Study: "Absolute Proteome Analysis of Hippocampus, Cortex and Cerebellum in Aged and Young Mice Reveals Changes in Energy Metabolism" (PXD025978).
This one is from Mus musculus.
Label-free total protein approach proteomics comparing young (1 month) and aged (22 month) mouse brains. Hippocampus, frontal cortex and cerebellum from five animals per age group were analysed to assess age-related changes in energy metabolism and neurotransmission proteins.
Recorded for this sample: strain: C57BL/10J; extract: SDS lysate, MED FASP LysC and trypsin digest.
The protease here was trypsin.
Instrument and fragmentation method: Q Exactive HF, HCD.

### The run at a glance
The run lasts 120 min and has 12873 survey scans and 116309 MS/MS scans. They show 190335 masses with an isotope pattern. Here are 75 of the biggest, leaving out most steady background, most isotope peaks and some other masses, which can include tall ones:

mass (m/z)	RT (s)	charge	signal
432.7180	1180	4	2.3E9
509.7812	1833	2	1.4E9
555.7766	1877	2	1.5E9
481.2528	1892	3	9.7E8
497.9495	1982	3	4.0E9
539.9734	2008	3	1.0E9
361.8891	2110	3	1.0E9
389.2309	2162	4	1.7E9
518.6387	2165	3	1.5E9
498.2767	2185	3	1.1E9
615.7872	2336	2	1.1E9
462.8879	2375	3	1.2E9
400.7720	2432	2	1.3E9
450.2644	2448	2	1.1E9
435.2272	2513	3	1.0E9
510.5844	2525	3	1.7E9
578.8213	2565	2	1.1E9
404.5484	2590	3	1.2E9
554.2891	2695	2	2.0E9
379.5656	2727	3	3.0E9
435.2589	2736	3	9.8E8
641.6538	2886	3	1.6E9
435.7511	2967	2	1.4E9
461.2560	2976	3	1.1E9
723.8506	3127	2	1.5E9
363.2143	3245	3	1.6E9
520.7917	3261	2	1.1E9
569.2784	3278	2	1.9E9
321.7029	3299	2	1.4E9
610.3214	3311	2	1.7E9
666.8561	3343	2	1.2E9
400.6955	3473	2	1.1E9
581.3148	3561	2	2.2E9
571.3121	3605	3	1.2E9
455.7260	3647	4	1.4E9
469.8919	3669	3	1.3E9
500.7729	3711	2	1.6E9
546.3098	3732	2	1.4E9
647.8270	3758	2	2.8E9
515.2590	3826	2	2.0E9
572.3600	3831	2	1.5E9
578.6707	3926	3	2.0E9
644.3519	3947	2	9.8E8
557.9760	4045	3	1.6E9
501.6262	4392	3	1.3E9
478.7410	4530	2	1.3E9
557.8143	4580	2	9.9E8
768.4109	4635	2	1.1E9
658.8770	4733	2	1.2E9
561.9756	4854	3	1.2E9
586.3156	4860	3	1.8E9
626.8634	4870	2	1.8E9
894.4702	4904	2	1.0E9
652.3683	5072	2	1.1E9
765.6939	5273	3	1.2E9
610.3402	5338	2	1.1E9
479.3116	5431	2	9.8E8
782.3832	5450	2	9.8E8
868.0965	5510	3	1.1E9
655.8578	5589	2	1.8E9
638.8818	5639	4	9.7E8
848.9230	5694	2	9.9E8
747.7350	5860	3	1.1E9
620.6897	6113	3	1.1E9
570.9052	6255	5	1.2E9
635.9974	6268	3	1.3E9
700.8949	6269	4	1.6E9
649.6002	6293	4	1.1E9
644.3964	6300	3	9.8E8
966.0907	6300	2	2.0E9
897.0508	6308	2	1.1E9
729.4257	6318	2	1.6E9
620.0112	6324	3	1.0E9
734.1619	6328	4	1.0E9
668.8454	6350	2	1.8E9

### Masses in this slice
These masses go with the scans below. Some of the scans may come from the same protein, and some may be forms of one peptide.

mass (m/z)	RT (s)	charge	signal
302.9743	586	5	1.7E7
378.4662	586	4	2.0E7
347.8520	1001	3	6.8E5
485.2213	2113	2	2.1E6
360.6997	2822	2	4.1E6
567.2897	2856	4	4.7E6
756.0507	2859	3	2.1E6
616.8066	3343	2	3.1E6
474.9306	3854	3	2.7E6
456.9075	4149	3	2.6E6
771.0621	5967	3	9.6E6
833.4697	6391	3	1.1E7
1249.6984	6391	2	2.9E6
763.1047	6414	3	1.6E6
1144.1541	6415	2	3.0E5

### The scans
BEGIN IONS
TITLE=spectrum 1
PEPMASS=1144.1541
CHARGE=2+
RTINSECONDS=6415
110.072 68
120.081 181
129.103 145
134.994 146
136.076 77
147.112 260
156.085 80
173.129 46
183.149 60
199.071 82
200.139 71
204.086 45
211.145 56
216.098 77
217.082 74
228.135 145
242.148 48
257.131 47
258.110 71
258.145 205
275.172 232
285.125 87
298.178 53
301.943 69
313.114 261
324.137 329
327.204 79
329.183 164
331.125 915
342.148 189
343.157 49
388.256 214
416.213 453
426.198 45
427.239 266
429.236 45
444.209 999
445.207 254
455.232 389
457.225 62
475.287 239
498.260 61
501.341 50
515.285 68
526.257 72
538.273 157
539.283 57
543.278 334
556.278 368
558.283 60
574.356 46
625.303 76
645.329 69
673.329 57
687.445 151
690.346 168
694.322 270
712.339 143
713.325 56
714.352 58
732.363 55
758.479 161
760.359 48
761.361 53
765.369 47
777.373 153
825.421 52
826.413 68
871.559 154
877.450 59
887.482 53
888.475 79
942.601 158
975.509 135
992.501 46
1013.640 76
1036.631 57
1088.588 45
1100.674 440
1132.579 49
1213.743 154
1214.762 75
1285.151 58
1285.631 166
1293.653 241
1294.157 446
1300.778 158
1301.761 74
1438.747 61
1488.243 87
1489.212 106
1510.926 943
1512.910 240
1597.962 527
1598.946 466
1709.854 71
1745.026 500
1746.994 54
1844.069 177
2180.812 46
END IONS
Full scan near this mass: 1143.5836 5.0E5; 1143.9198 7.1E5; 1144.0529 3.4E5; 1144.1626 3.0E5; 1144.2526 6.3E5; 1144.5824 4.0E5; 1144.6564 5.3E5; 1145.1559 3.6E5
Peak annotations: 120.081: F immonium | 129.103: y1-H2O | 147.112: y1 | 183.149: PL-CO internal | 199.071: b2-H2O | 200.139: y2-H2O | 211.145: PL internal | 216.098: TN internal | 217.082: b2 | 228.135: NI internal | 242.148: LGA internal | 258.145: y3-NH3 | 275.172: y3 | 298.178: SPL internal | 313.114: b3-H2O | 327.204: NIV internal | 329.183: TNI internal | 331.125: b3 | 388.256: y4 | 416.213: a4 | 426.198: b4-H2O | 444.209: b4 | 475.287: y5 | 515.285: a5 | 526.257: b5-NH3 | 543.278: b5 | 574.356: y6 | 687.445: y7 | 690.346: b6 | 758.479: y8 | 760.359: b7-NH3 | 777.373: b7 | 871.559: y9 | 942.601: y10 | 1013.640: y11 | 1100.674: y12 | 1213.743: y13 | 1300.778: y14 | 1510.926: y16 | 1597.962: y17 | 1745.026: y18
Proposed peptide: DTNIVFSPLSISAALALVSLGAK
Assignment confidence: strong, 90%
Next best: DTNIVFSPLSISAALAIVSLGAK (very weak, 10%)
Source protein: Serine protease inhibitor A3K (Serpina3k, P07759) (or a close relative)

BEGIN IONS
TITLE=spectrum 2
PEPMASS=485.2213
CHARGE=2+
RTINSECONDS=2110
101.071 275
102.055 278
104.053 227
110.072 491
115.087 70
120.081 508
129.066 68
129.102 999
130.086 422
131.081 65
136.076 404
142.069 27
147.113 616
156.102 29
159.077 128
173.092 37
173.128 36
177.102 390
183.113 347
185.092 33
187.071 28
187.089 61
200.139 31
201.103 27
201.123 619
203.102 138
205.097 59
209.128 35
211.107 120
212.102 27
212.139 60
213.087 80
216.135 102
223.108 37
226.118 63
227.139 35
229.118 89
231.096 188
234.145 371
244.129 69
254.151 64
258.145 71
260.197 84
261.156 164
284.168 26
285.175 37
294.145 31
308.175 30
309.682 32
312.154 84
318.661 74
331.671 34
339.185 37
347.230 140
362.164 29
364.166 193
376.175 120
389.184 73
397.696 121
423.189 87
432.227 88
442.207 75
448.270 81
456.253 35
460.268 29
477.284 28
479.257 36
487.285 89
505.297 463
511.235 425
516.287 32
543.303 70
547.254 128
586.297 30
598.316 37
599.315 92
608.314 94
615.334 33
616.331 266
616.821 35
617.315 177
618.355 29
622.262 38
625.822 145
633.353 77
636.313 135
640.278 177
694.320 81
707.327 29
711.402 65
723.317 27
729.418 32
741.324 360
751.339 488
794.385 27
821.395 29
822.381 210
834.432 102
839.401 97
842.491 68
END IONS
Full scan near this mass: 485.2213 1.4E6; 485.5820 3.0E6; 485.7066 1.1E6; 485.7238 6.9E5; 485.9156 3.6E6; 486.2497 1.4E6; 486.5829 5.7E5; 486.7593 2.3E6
Peak annotations: 102.055: a1 | 120.081: F immonium | 129.102: y1-H2O | 130.086: y1-NH3 | 147.113: y1 | 201.123: a2 | 211.107: b2-H2O | 229.118: b2 | 244.129: y2-NH3 | 261.156: y2 | 312.154: b3-H2O | 362.164: y6-H2O++ | 364.166: y3 | 511.235: y4 | 622.262: y5-H2O | 640.278: y5 | 723.317: y6-H2O | 741.324: y6 | 822.381: y7-H2O
Proposed peptide: EVTEFCNK
Assignment confidence: very strong, 99%
Source protein: Prostaglandin E synthase 2 (Ptges2, Q8BWM0)

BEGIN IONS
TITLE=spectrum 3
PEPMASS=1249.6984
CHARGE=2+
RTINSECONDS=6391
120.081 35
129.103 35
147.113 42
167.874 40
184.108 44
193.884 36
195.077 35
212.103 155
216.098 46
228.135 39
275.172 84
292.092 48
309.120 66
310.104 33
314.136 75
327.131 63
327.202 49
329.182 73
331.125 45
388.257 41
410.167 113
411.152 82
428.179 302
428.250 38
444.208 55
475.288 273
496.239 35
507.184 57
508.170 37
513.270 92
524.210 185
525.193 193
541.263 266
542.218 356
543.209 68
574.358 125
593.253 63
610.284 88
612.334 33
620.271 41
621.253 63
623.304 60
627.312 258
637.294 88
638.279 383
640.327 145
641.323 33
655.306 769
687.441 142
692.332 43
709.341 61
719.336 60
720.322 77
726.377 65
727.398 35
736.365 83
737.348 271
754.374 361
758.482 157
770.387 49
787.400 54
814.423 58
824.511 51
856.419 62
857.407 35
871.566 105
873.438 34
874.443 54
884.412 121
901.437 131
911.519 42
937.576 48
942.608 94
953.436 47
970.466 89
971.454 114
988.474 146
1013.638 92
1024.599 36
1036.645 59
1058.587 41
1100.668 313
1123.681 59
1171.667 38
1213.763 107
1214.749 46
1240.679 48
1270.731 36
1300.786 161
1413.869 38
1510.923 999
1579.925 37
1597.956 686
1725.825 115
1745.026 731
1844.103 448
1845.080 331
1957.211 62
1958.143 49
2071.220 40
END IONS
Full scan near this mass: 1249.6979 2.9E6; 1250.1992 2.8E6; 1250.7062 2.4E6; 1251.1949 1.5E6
Compared with scan 1, this peptide measures about 211.09 Da heavier. The peaks in common include that scan's y10, y11, y12, y13, y14, y16, y17 and y18. Shifted by that mass: that scan's b2 to 428.179 (b4 here), b3 to 542.218 (b5 here), b4 to 655.306 (b6 here), b5 to 754.374 (b7 here), b6 to 901.437 (b8 here).
Peak annotations: 120.081: F immonium | 129.103: y1-H2O | 147.113: y1 | 184.108: a2 | 195.077: b2-NH3 | 212.103: b2 | 216.098: TN internal | 228.135: NI internal | 275.172: y3 | 309.120: b3-H2O | 310.104: b3-NH3 | 314.136: PDT internal | 327.131: b3 | 327.202: NIV internal | 329.182: TNI internal | 331.125: DTN internal | 388.257: y4 | 410.167: b4-H2O | 411.152: b4-NH3 | 428.179: b4 | 428.250: TNIV internal | 444.208: DTNI internal | 475.288: y5 | 524.210: b5-H2O | 525.193: b5-NH3 | 541.263: PDTNI internal | 542.218: b5 | 574.358: y6 | 627.312: a6 | 637.294: b6-H2O | 638.279: b6-NH3 | 640.327: PDTNIV internal | 655.306: b6 | 687.441: y7 | 726.377: a7 | 736.365: b7-H2O | 737.348: b7-NH3 | 754.374: b7 | 758.482: y8 | 871.566: y9 | 884.412: b8-NH3 | 901.437: b8 | 942.608: y10 | 970.466: b9-H2O | 971.454: b9-NH3 | 988.474: b9 | 1013.638: y11 | 1100.668: y12 | 1213.763: y13 | 1300.786: y14 | 1413.869: y15 | 1510.923: y16 | 1597.956: y17 | 1745.026: y18 | 1844.103: y19 | 2071.220: y21
Proposed peptide: NPDTNIVFSPLSISAALALVSLGAK
Assignment confidence: strong, 95%
Source protein: Serine protease inhibitor A3K (Serpina3k, P07759) (or a close relative)

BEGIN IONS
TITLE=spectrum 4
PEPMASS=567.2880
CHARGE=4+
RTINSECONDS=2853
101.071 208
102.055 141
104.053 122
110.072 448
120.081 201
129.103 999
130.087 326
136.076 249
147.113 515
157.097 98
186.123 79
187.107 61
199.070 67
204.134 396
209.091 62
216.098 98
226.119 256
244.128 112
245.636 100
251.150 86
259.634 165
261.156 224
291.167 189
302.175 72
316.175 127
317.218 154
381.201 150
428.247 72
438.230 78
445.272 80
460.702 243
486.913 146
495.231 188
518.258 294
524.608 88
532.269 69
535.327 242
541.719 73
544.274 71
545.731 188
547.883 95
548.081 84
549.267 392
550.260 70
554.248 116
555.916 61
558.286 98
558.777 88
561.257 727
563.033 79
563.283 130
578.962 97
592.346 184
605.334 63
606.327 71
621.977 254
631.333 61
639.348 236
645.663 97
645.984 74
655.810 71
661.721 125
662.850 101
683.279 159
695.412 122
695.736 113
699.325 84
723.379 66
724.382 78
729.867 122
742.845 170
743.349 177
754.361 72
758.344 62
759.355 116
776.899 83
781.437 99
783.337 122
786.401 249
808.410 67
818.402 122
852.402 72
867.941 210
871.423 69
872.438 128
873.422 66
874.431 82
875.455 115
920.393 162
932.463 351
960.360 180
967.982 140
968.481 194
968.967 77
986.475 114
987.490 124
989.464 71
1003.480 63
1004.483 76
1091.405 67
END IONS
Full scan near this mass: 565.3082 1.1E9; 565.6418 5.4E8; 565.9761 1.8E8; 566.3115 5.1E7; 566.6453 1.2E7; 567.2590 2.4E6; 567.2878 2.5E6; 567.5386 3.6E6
Peak annotations: 101.071: Q immonium | 102.055: E immonium | 110.072: H immonium | 129.103: y1-H2O | 130.087: y1-NH3 | 136.076: Y immonium | 147.113: y1 | 244.128: y2-NH3 | 259.634: b4++ | 261.156: y2 | 316.175: b5++ | 381.201: b3 | 486.913: b12+++ | 495.231: b8++ | 518.258: b4 | 524.608: b13+++ | 532.269: y5 | 563.033: prec-NH3++++ | 563.283: prec-NH3++++ M+1 | 578.962: b14+++ | 621.977: b15+++ | 639.348: y11++ | 645.663: b16+++ | 729.867: b12++ | 786.401: b13++ | 818.402: y14++ | 867.941: b14++ | 874.431: b7 | 932.463: b15++ | 967.982: b16++ | 968.481: b16++ M+1 | 989.464: b8
Proposed peptide: SRHHLQDDVRVDLYEAANK
Assignment confidence: very strong, 99%
Source protein: Prostaglandin E synthase 2 (Ptges2, Q8BWM0)

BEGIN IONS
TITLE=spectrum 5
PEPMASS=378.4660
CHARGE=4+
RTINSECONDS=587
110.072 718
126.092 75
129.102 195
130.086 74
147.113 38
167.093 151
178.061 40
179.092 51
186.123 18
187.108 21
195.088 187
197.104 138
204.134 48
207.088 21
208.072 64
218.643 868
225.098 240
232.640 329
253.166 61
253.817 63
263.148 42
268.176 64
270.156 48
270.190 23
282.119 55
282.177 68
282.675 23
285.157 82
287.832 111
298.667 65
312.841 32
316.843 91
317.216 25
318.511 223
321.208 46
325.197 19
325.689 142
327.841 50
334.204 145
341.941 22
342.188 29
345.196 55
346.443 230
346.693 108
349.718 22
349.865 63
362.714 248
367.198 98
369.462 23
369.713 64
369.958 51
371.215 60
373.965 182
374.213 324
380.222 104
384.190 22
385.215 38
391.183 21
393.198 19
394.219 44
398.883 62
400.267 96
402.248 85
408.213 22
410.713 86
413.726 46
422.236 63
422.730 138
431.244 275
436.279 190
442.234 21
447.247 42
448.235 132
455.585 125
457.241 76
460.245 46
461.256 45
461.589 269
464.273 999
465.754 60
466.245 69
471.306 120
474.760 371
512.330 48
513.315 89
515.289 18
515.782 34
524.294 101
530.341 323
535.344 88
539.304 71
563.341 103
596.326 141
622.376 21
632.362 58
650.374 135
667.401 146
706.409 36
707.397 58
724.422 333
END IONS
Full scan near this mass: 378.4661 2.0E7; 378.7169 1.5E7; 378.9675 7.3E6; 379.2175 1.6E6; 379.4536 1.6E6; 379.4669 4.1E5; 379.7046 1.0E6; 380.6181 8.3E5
Peak annotations: 110.072: H immonium | 129.102: y1-H2O | 130.086: y1-NH3 | 147.113: y1 | 167.093: GH-CO internal | 186.123: y2-H2O | 187.108: y2-NH3 | 195.088: GH internal | 197.104: SH-CO internal | 204.134: y2 | 207.088: SH-H2O internal | 225.098: SH internal | 232.640: b4++ | 253.166: b2-NH3 | 263.148: b7+++ | 270.190: b2 | 282.119: SHG internal | 282.177: b5++ | 287.832: y8+++ | 316.843: y9+++ | 317.216: y3 | 325.689: b6++ | 327.841: b9+++ | 334.204: y6++ | 349.865: y10+++ | 362.714: y7++ | 373.965: prec-H2O++++ | 374.213: prec-NH3++++ | 385.215: b7-H2O++ | 394.219: b7++ | 398.883: b11+++ | 408.213: GHGR internal | 413.726: b8-H2O++ | 422.730: b8++ | 431.244: y8++ | 436.279: a4 | 447.247: b4-NH3 | 455.585: b13+++ | 464.273: b4 | 465.754: y9-H2O++ | 466.245: y9-NH3++ | 474.760: y9++ | 513.315: y5-NH3 | 515.289: y10-H2O++ | 515.782: y10-NH3++ | 524.294: y10++ | 530.341: y5 | 535.344: a5 | 563.341: b5 | 622.376: a6 | 632.362: b6-H2O | 650.374: b6 | 667.401: y6 | 707.397: y7-NH3 | 724.422: y7
Proposed peptide: LRGHVSHGHGRIGK
Assignment confidence: very strong, 99%
Source protein: Large ribosomal subunit protein uL15 (Rpl27a, P14115)

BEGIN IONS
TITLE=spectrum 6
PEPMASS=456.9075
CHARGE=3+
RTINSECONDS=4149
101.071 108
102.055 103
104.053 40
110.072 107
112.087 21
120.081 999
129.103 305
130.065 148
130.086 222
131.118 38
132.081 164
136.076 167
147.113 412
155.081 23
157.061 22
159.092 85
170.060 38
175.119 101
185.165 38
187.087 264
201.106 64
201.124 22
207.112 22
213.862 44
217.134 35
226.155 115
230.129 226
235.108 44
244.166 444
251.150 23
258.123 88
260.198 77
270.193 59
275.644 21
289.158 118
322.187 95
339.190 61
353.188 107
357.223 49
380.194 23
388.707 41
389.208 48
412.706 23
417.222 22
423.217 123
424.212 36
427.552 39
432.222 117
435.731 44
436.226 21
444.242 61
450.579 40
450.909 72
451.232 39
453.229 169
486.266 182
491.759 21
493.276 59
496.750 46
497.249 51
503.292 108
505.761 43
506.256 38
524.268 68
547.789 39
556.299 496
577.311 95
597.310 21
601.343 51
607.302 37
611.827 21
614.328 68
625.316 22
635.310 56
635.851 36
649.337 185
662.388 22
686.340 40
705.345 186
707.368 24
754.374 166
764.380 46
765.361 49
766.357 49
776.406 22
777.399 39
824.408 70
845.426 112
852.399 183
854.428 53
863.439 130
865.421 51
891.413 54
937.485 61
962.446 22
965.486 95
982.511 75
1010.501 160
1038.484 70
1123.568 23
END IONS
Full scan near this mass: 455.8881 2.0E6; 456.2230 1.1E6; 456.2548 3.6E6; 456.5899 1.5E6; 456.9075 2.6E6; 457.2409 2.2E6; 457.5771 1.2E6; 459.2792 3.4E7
Peak annotations: 102.055: E immonium | 112.087: R-NH3 immonium | 120.081: F immonium | 129.103: y1-H2O | 130.086: y1-NH3 | 147.113: y1 | 159.092: W immonium | 230.129: a2 | 258.123: b2 | 260.198: y2 | 450.909: prec-H2O+++ | 451.232: prec-NH3+++ | 547.789: y9-NH3++ | 556.299: y9++ | 649.337: y10++ | 707.368: y6 | 854.428: y7 | 962.446: b8
Proposed peptide: AWTRFGENFIK
Assignment confidence: strong, 95%
Source protein: Purine-rich element-binding protein gamma (Purg, Q8R4E6)
Probably co-isolated: HLEIIYAINQR (3+), giving 175.119: y1 | 251.150: b2 | 380.194: b3 | 417.222: y3 | 493.276: b4 | 601.343: y5

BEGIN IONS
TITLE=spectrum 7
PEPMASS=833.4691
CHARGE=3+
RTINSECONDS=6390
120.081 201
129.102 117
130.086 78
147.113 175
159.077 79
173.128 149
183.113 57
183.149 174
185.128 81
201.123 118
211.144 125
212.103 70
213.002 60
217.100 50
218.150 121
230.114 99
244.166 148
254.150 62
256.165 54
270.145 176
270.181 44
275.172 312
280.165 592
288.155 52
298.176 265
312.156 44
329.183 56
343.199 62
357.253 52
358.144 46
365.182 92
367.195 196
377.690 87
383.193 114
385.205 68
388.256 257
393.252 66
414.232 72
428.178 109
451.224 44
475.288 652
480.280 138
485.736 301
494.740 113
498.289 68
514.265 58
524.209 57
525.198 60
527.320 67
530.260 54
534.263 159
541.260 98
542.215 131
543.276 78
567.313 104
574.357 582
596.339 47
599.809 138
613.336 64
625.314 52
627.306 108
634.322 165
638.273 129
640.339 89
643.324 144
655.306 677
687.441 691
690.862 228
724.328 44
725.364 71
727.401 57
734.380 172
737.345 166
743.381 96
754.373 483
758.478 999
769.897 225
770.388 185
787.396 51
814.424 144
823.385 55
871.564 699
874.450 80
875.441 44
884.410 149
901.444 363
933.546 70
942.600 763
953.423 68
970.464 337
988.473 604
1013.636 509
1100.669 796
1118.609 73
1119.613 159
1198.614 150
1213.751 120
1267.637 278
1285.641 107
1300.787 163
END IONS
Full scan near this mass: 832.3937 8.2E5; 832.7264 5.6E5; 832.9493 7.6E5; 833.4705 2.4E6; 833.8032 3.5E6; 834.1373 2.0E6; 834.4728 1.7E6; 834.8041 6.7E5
Same neutral mass as scan 3, at another charge and at about the same time. Shared peaks include scan 3's y7, y8, y9, y10, y11, y12, y13 and y14.
Peak annotations: 120.081: F immonium | 129.102: y1-H2O | 130.086: y1-NH3 | 147.113: y1 | 159.077: SA internal | 183.149: PL-CO internal | 185.128: AL internal | 201.123: y2-NH3 | 211.144: PL internal | 212.103: b2 | 218.150: y2 | 230.114: SAA internal | 256.165: AAL internal | 270.145: SIS-H2O internal | 275.172: y3 | 280.165: SPL-H2O internal | 288.155: SIS internal | 298.176: SPL internal | 329.183: TNI internal | 343.199: ISAA internal | 388.256: y4 | 428.178: b4 | 475.288: y5 | 498.289: PLSIS internal | 524.209: b5-H2O | 525.198: b5-NH3 | 541.260: PDTNI internal | 574.357: y6 | 627.306: a6 | 638.273: b6-NH3 | 655.306: b6 | 687.441: y7 | 737.345: b7-NH3 | 754.373: b7 | 758.478: y8 | 871.564: y9 | 884.410: b8-NH3 | 901.444: b8 | 942.600: y10 | 970.464: b9-H2O | 988.473: b9 | 1013.636: y11 | 1100.669: y12 | 1198.614: b11 | 1213.751: y13 | 1267.637: b12-H2O | 1285.641: b12 | 1300.787: y14
Proposed peptide: NPDTNIVFSPLSISAALALVSLGAK
Assignment confidence: strong, 95%
Source protein: Serine protease inhibitor A3K (Serpina3k, P07759) (or a close relative)

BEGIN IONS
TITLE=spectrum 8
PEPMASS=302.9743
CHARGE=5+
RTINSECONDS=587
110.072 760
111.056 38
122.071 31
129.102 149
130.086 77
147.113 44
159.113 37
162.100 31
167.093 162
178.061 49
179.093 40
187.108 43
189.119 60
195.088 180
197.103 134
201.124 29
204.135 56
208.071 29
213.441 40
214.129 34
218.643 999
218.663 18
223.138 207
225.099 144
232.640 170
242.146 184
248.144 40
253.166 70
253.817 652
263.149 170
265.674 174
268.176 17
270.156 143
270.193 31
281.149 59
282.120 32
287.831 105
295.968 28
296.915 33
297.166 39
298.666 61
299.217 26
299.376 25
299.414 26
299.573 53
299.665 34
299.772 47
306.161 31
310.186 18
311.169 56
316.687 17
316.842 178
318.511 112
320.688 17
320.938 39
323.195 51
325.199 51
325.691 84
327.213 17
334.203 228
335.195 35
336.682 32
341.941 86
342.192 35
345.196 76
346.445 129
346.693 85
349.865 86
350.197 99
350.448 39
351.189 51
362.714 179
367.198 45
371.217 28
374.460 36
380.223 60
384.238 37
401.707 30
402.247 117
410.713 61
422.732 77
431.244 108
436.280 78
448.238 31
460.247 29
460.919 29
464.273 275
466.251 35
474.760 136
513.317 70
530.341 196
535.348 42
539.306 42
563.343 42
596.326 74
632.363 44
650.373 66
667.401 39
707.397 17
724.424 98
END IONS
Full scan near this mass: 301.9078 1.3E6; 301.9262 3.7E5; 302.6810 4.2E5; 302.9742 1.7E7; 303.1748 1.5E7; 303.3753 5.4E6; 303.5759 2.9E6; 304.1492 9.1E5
Same neutral mass as scan 5, at another charge and at about the same time. Recurring here: scan 5's y6++, y7, y7++, y8++, y8+++, y9++, y9+++ and y10+++.
Peak annotations: 110.072: H immonium | 129.102: y1-H2O | 130.086: y1-NH3 | 147.113: y1 | 159.113: y3++ | 167.093: GH-CO internal | 187.108: y2-NH3 | 195.088: GH internal | 197.103: SH-CO internal | 204.135: y2 | 214.129: RG internal | 223.138: y6+++ | 225.099: SH internal | 232.640: b4++ | 242.146: y7+++ | 253.166: b2-NH3 | 263.149: b7+++ | 265.674: y5++ | 270.193: b2 | 282.120: SHG internal | 287.831: y8+++ | 299.217: a3 | 299.376: prec-H2O^5 | 299.573: prec-NH3^5 | 299.772: prec-NH3^5 M+1 | 310.186: b3-NH3 | 316.687: b6-H2O++ | 316.842: y9+++ | 325.691: b6++ | 327.213: b3 | 334.203: y6++ | 349.865: y10+++ | 350.197: y10+++ M+1 | 351.189: RGH internal | 362.714: y7++ | 384.238: GRIG internal | 422.732: b8++ | 431.244: y8++ | 436.280: a4 | 464.273: b4 | 466.251: y9-NH3++ | 474.760: y9++ | 513.317: y5-NH3 | 530.341: y5 | 535.348: a5 | 563.343: b5 | 632.363: b6-H2O | 650.373: b6 | 667.401: y6 | 707.397: y7-NH3 | 724.424: y7
Proposed peptide: LRGHVSHGHGRIGK
Assignment confidence: very strong, 99%
Source protein: Large ribosomal subunit protein uL15 (Rpl27a, P14115)

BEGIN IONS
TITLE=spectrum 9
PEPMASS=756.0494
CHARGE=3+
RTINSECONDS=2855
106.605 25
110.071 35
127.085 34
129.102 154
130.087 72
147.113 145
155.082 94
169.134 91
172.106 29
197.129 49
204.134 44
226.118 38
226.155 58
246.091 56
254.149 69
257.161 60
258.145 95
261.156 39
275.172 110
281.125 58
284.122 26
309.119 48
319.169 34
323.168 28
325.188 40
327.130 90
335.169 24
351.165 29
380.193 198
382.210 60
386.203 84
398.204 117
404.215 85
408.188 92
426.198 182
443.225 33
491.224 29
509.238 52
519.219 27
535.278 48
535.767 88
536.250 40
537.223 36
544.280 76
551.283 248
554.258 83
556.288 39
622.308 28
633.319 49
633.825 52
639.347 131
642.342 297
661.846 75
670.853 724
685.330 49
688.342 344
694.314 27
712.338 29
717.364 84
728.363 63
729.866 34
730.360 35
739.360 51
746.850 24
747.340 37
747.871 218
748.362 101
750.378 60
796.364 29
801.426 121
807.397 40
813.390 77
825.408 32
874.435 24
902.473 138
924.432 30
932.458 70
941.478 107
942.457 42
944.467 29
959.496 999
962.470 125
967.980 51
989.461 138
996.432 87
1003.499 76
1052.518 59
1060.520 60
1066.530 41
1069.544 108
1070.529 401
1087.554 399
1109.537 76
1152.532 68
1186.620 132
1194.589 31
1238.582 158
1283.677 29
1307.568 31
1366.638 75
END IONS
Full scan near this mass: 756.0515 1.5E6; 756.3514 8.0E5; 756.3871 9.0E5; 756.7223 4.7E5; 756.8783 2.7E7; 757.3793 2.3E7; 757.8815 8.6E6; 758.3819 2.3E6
The same neutral mass as scan 4, in a different charge state and at about the same time. Recurring here: scan 4's b7, b8, b12++, b15++, b16++, y1, y2 and y11++.
Peak annotations: 110.071: H immonium | 129.102: y1-H2O | 130.087: y1-NH3 | 147.113: y1 | 261.156: y2 | 386.203: y4-NH3 | 535.767: b9-H2O++ | 536.250: b9-NH3++ | 639.347: y11++ | 688.342: y12-NH3++ | 729.866: b12++ | 750.378: prec-NH3+++ | 874.435: b7 | 932.458: b15++ | 967.980: b16++ | 989.461: b8 | 1003.499: b17++ | 1060.520: b18++ | 1070.529: b9-H2O
Proposed peptide: SRHHLQDDVRVDLYEAANK
Assignment confidence: strong, 90%
Source protein: Prostaglandin E synthase 2 (Ptges2, Q8BWM0)
Probably co-isolated: GDGPVQGTIHFEQK (2+), giving 275.172: y2 | 327.130: b4 | 404.215: y3 | 426.198: b5 | 551.283: y4 | 554.258: b6 | 801.426: y6 | 825.408: b9 | 902.473: y7 | 959.496: y8 | 962.470: b10 | 1087.554: y9 | 1109.537: b11 | 1186.620: y10 | 1238.582: b12 | 1283.677: y11 | 1366.638: b13

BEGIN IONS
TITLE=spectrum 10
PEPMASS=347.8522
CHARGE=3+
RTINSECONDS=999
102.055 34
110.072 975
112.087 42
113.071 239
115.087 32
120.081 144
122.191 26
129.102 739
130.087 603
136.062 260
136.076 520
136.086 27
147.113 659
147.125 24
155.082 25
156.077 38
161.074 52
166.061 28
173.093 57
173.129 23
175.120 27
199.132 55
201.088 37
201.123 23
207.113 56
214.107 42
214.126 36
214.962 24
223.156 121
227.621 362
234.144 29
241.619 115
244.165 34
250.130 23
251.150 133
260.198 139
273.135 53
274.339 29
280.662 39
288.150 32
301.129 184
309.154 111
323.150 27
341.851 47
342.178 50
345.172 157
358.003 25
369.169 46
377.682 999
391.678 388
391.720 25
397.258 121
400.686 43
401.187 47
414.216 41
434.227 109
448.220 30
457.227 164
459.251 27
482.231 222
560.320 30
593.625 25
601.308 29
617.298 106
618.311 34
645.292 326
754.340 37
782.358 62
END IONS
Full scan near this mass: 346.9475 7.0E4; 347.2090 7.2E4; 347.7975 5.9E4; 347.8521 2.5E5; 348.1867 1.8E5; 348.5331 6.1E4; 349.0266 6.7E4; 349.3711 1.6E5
Peak annotations: 110.072: H immonium | 112.087: R-NH3 immonium | 129.102: y1-H2O | 130.087: y1-NH3 | 136.076: Y immonium | 147.113: y1 | 161.074: a2 | 199.132: y3++ | 223.156: HL-CO internal | 241.619: b4++ | 251.150: HL internal | 260.198: y2 | 273.135: HY-CO internal | 280.662: y4++ | 288.150: MR internal | 301.129: HY internal | 323.150: b5++ | 341.851: prec-H2O+++ | 342.178: prec-NH3+++ | 345.172: b3 | 391.678: b6++ | 397.258: y3 | 414.216: YHL internal | 448.220: b7++ | 482.231: b4 | 560.320: y4 | 617.298: a5 | 645.292: b5 | 782.358: b6
Proposed peptide: GMRHYHLK
Assignment confidence: strong, 95%
Source protein: Large ribosomal subunit protein uL15 (Rpl27a, P14115)

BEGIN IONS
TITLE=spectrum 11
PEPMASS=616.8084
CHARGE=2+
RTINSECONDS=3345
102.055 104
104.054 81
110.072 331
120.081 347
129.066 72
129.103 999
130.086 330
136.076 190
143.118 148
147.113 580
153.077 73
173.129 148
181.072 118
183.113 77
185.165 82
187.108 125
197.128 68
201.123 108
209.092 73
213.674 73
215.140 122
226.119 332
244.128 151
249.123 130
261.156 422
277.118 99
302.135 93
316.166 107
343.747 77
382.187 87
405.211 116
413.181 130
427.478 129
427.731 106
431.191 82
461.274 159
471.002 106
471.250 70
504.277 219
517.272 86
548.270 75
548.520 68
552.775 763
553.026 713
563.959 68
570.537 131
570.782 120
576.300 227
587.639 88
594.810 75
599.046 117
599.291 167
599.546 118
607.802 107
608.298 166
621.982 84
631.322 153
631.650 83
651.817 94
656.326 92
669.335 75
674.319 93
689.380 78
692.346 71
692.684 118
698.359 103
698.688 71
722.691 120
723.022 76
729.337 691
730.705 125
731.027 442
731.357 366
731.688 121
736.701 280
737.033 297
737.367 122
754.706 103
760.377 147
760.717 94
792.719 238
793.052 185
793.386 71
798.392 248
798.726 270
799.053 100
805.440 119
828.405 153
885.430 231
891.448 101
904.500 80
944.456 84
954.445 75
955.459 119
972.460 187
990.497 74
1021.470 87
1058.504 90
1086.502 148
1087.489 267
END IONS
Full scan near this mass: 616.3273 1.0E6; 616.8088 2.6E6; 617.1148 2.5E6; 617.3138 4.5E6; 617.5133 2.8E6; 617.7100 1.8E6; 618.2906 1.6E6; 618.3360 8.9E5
Peak annotations: 120.081: F immonium | 129.103: y1-H2O | 130.086: y1-NH3 | 136.076: Y immonium | 147.113: y1 | 244.128: y2-NH3 | 261.156: y2 | 405.211: y4 | 504.277: y5 | 607.802: prec-H2O++ | 608.298: prec-NH3++ | 729.337: b5 | 828.405: b6 | 885.430: b7 | 954.445: b8-H2O | 972.460: b8 | 1058.504: y9-H2O | 1086.502: b9
Proposed peptide: RFYFDVGSNK
Assignment confidence: very strong, 99%
Source protein: Purine-rich element-binding protein gamma (Purg, Q8R4E6)

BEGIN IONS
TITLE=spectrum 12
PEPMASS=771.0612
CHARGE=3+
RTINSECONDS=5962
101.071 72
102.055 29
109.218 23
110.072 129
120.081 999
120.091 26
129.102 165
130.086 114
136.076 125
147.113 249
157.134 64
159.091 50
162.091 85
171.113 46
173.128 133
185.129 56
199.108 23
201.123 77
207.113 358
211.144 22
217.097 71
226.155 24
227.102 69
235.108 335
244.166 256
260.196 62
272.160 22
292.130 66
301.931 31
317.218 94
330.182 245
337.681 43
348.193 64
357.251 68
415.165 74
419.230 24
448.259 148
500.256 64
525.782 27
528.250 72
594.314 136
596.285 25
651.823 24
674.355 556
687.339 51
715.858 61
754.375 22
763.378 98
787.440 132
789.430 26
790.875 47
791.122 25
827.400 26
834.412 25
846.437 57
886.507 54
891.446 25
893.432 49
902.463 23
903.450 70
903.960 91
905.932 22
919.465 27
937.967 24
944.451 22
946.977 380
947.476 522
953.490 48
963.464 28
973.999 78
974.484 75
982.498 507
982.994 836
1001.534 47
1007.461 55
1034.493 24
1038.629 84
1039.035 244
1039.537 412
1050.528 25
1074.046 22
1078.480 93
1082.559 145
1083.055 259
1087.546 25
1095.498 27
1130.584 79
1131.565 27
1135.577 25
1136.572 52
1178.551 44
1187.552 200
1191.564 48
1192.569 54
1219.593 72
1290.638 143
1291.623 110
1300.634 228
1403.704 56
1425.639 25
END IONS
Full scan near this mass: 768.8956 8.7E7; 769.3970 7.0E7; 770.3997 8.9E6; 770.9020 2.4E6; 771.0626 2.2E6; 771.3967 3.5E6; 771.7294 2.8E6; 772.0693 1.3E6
Peak annotations: 102.055: E immonium | 120.081: F immonium | 129.102: y1-H2O | 130.086: y1-NH3 | 136.076: Y immonium | 147.113: y1 | 157.134: IA-CO internal | 171.113: GI internal | 173.128: SI-CO internal | 185.129: IA internal | 199.108: PE-CO internal | 201.123: SI internal | 207.113: a2 | 211.144: LP internal | 217.097: b2-H2O | 227.102: PE internal | 235.108: b2 | 260.196: y2 | 272.160: SIA internal | 317.218: y3 | 330.182: b3-H2O | 337.681: y6++ | 348.193: b3 | 415.165: PEMG internal | 419.230: b4 | 448.259: y4 | 528.250: PEMGI internal | 674.355: y6 | 787.440: y7 | 846.437: y14++ | 886.507: y8 | 903.450: y15++ | 903.960: y15++ M+1 | 937.967: y16-H2O++ | 946.977: y16++ | 947.476: y16++ M+1 | 982.498: y17++ | 982.994: y17++ M+1 | 1001.534: y9 | 1039.035: y18++ | 1039.537: y18++ M+1 | 1082.559: y19++ | 1083.055: y19++ M+1 | 1130.584: y10
Proposed peptide: FSIASNYRLEEDVLPEMGIK
Assignment confidence: very strong, 99%
Source protein: Serine protease inhibitor A3K (Serpina3k, P07759)

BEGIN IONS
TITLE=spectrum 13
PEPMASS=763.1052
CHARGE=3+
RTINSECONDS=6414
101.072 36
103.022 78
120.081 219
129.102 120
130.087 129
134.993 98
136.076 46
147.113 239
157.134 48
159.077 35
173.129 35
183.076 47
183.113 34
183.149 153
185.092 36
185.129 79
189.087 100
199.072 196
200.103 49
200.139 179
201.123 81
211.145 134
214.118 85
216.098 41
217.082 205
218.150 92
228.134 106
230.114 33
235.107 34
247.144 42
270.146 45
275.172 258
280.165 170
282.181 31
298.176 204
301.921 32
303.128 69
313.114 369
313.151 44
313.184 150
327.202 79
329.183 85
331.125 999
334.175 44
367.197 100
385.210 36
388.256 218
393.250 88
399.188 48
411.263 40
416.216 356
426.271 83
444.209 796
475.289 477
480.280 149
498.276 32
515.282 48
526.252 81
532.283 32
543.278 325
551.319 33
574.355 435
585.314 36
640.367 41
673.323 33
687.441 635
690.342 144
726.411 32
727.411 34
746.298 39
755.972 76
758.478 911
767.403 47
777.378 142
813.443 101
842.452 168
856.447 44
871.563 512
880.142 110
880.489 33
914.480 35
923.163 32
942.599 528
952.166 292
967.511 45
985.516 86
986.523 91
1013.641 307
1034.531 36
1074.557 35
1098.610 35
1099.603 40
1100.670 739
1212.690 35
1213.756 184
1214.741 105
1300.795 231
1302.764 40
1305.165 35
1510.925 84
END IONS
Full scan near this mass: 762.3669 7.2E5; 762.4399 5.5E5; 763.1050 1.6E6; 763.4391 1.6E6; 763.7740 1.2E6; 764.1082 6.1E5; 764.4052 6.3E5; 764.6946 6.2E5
Same neutral mass as scan 1, in a different charge state and at about the same time. Recurring here: that scan's y8, y9, y10, y11, y12, y13, y14 and y16.
Peak annotations: 120.081: F immonium | 129.102: y1-H2O | 130.087: y1-NH3 | 147.113: y1 | 157.134: AL-CO internal | 159.077: SA internal | 183.149: PL-CO internal | 185.092: SP internal | 185.129: AL internal | 189.087: a2 | 199.072: b2-H2O | 200.139: y2-H2O | 201.123: y2-NH3 | 211.145: PL internal | 216.098: TN internal | 217.082: b2 | 218.150: y2 | 228.134: NI internal | 230.114: SAA internal | 235.107: FS internal | 247.144: VF internal | 275.172: y3 | 280.165: SPL-H2O internal | 298.176: SPL internal | 303.128: a3 | 313.114: b3-H2O | 327.202: NIV internal | 329.183: TNI internal | 331.125: b3 | 334.175: VFS internal | 385.210: SPLS internal | 388.256: y4 | 411.263: PLSI internal | 416.216: a4 | 444.209: b4 | 475.289: y5 | 515.282: a5 | 526.252: b5-NH3 | 543.278: b5 | 574.355: y6 | 673.323: b6-NH3 | 687.441: y7 | 690.342: b6 | 755.972: y16++ | 758.478: y8 | 777.378: b7 | 871.563: y9 | 942.599: y10 | 1013.641: y11 | 1074.557: b10 | 1100.670: y12 | 1213.756: y13 | 1300.795: y14 | 1510.925: y16
Proposed peptide: DTNIVFSPLSISAALALVSLGAK
Assignment confidence: strong, 90%
Next best: DTNIVFSPLSISAALAIVSLGAK (very weak, 10%)
Source protein: Serine protease inhibitor A3K (Serpina3k, P07759) (or a close relative)

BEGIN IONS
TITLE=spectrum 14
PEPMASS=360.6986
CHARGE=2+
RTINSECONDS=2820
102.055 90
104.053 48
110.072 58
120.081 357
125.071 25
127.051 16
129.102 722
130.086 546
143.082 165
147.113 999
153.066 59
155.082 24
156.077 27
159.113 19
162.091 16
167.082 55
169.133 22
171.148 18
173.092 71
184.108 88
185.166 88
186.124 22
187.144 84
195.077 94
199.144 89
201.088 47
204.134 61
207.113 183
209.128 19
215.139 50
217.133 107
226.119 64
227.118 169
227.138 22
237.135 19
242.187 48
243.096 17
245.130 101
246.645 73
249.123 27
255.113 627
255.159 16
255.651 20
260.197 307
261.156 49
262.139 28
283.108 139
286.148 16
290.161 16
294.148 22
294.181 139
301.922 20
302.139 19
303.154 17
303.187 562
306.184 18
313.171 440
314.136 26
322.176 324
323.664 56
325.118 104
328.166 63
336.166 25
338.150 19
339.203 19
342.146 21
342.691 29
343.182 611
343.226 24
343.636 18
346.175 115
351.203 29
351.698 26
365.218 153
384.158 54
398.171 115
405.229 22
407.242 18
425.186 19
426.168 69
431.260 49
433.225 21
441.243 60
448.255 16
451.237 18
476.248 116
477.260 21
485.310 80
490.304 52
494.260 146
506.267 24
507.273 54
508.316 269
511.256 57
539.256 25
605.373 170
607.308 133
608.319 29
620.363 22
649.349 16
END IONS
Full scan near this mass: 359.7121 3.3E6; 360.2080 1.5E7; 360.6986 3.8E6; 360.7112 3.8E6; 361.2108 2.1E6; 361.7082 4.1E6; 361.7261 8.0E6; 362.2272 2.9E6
Peak annotations: -
Proposed peptide: no reliable match

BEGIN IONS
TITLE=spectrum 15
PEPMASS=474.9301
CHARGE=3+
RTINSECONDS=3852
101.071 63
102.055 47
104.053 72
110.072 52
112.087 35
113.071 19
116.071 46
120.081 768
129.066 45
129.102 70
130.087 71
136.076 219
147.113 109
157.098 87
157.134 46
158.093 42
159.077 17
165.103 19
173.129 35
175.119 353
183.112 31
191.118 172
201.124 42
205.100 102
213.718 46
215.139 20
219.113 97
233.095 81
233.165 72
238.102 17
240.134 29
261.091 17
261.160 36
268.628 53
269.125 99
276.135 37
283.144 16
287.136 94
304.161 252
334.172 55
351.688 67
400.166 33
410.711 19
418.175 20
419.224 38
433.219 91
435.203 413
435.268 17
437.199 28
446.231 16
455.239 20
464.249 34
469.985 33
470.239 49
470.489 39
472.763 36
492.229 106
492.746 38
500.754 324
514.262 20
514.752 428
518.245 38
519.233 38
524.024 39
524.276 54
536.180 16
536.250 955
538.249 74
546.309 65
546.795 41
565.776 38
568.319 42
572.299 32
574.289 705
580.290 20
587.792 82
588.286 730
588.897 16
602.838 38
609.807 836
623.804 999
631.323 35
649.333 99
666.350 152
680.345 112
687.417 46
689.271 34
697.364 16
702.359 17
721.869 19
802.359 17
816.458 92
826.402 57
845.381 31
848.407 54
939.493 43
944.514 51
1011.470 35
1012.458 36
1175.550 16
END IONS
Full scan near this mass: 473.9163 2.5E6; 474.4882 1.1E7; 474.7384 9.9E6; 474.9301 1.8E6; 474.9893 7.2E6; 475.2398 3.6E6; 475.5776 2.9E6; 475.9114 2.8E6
Peak annotations: 101.071: Q immonium | 102.055: E immonium | 112.087: R-NH3 immonium | 120.081: F immonium | 129.102: y1-H2O | 130.087: y1-NH3 | 147.113: y1 | 191.118: a2 | 219.113: b2 | 464.249: y8-NH3++ | 472.763: y8++ | 602.838: y10++ | 687.417: y6 | 816.458: y7 | 944.514: y8
Proposed peptide: AFLFQESPRSIK
Assignment confidence: strong, 90%
Source protein: Protein kinase C-binding protein NELL2 (Nell2, Q61220)

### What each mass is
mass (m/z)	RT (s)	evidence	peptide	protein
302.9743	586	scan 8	LRGHVSHGHGRIGK	Rpl27a
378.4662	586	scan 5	LRGHVSHGHGRIGK	Rpl27a
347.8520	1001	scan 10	GMRHYHLK	Rpl27a
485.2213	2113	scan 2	EVTEFCNK	Ptges2
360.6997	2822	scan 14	unlabelled	-
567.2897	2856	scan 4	SRHHLQDDVRVDLYEAANK	Ptges2
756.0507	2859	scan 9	SRHHLQDDVRVDLYEAANK	Ptges2
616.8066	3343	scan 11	RFYFDVGSNK	Purg
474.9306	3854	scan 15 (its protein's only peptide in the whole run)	AFLFQESPRSIK	Nell2 (rests on one peptide)
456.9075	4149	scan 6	AWTRFGENFIK	Purg
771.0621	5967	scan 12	FSIASNYRLEEDVLPEMGIK	Serpina3k
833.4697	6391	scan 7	NPDTNIVFSPLSISAALALVSLGAK	Serpina3k (or a close relative)
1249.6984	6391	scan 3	NPDTNIVFSPLSISAALALVSLGAK	Serpina3k (or a close relative)
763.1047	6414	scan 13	DTNIVFSPLSISAALALVSLGAK	Serpina3k (or a close relative)
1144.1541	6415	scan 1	DTNIVFSPLSISAALALVSLGAK	Serpina3k (or a close relative)

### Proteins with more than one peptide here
- Scans 1, 3, 7, 12 and 13: 3 peptides of Serine protease inhibitor A3K (Serpina3k, P07759). These scans cover residues 67-91 and 315-334 of its 418 residues. 2 of the peptides could also come from a close relative.
- Scans 2, 4 and 9: 2 peptides of Prostaglandin E synthase 2 (Ptges2, Q8BWM0). These scans cover residues 200-207 and 294-312 of its 384 residues.
- Scans 5, 8 and 10: 2 peptides of Large ribosomal subunit protein uL15 (Rpl27a, P14115). These scans cover residues 11-24 and 57-64 of its 148 residues.
- Scans 6 and 11: 2 peptides of Purine-rich element-binding protein gamma (Purg, Q8R4E6). These scans cover residues 276-285 and 309-319 of its 350 residues.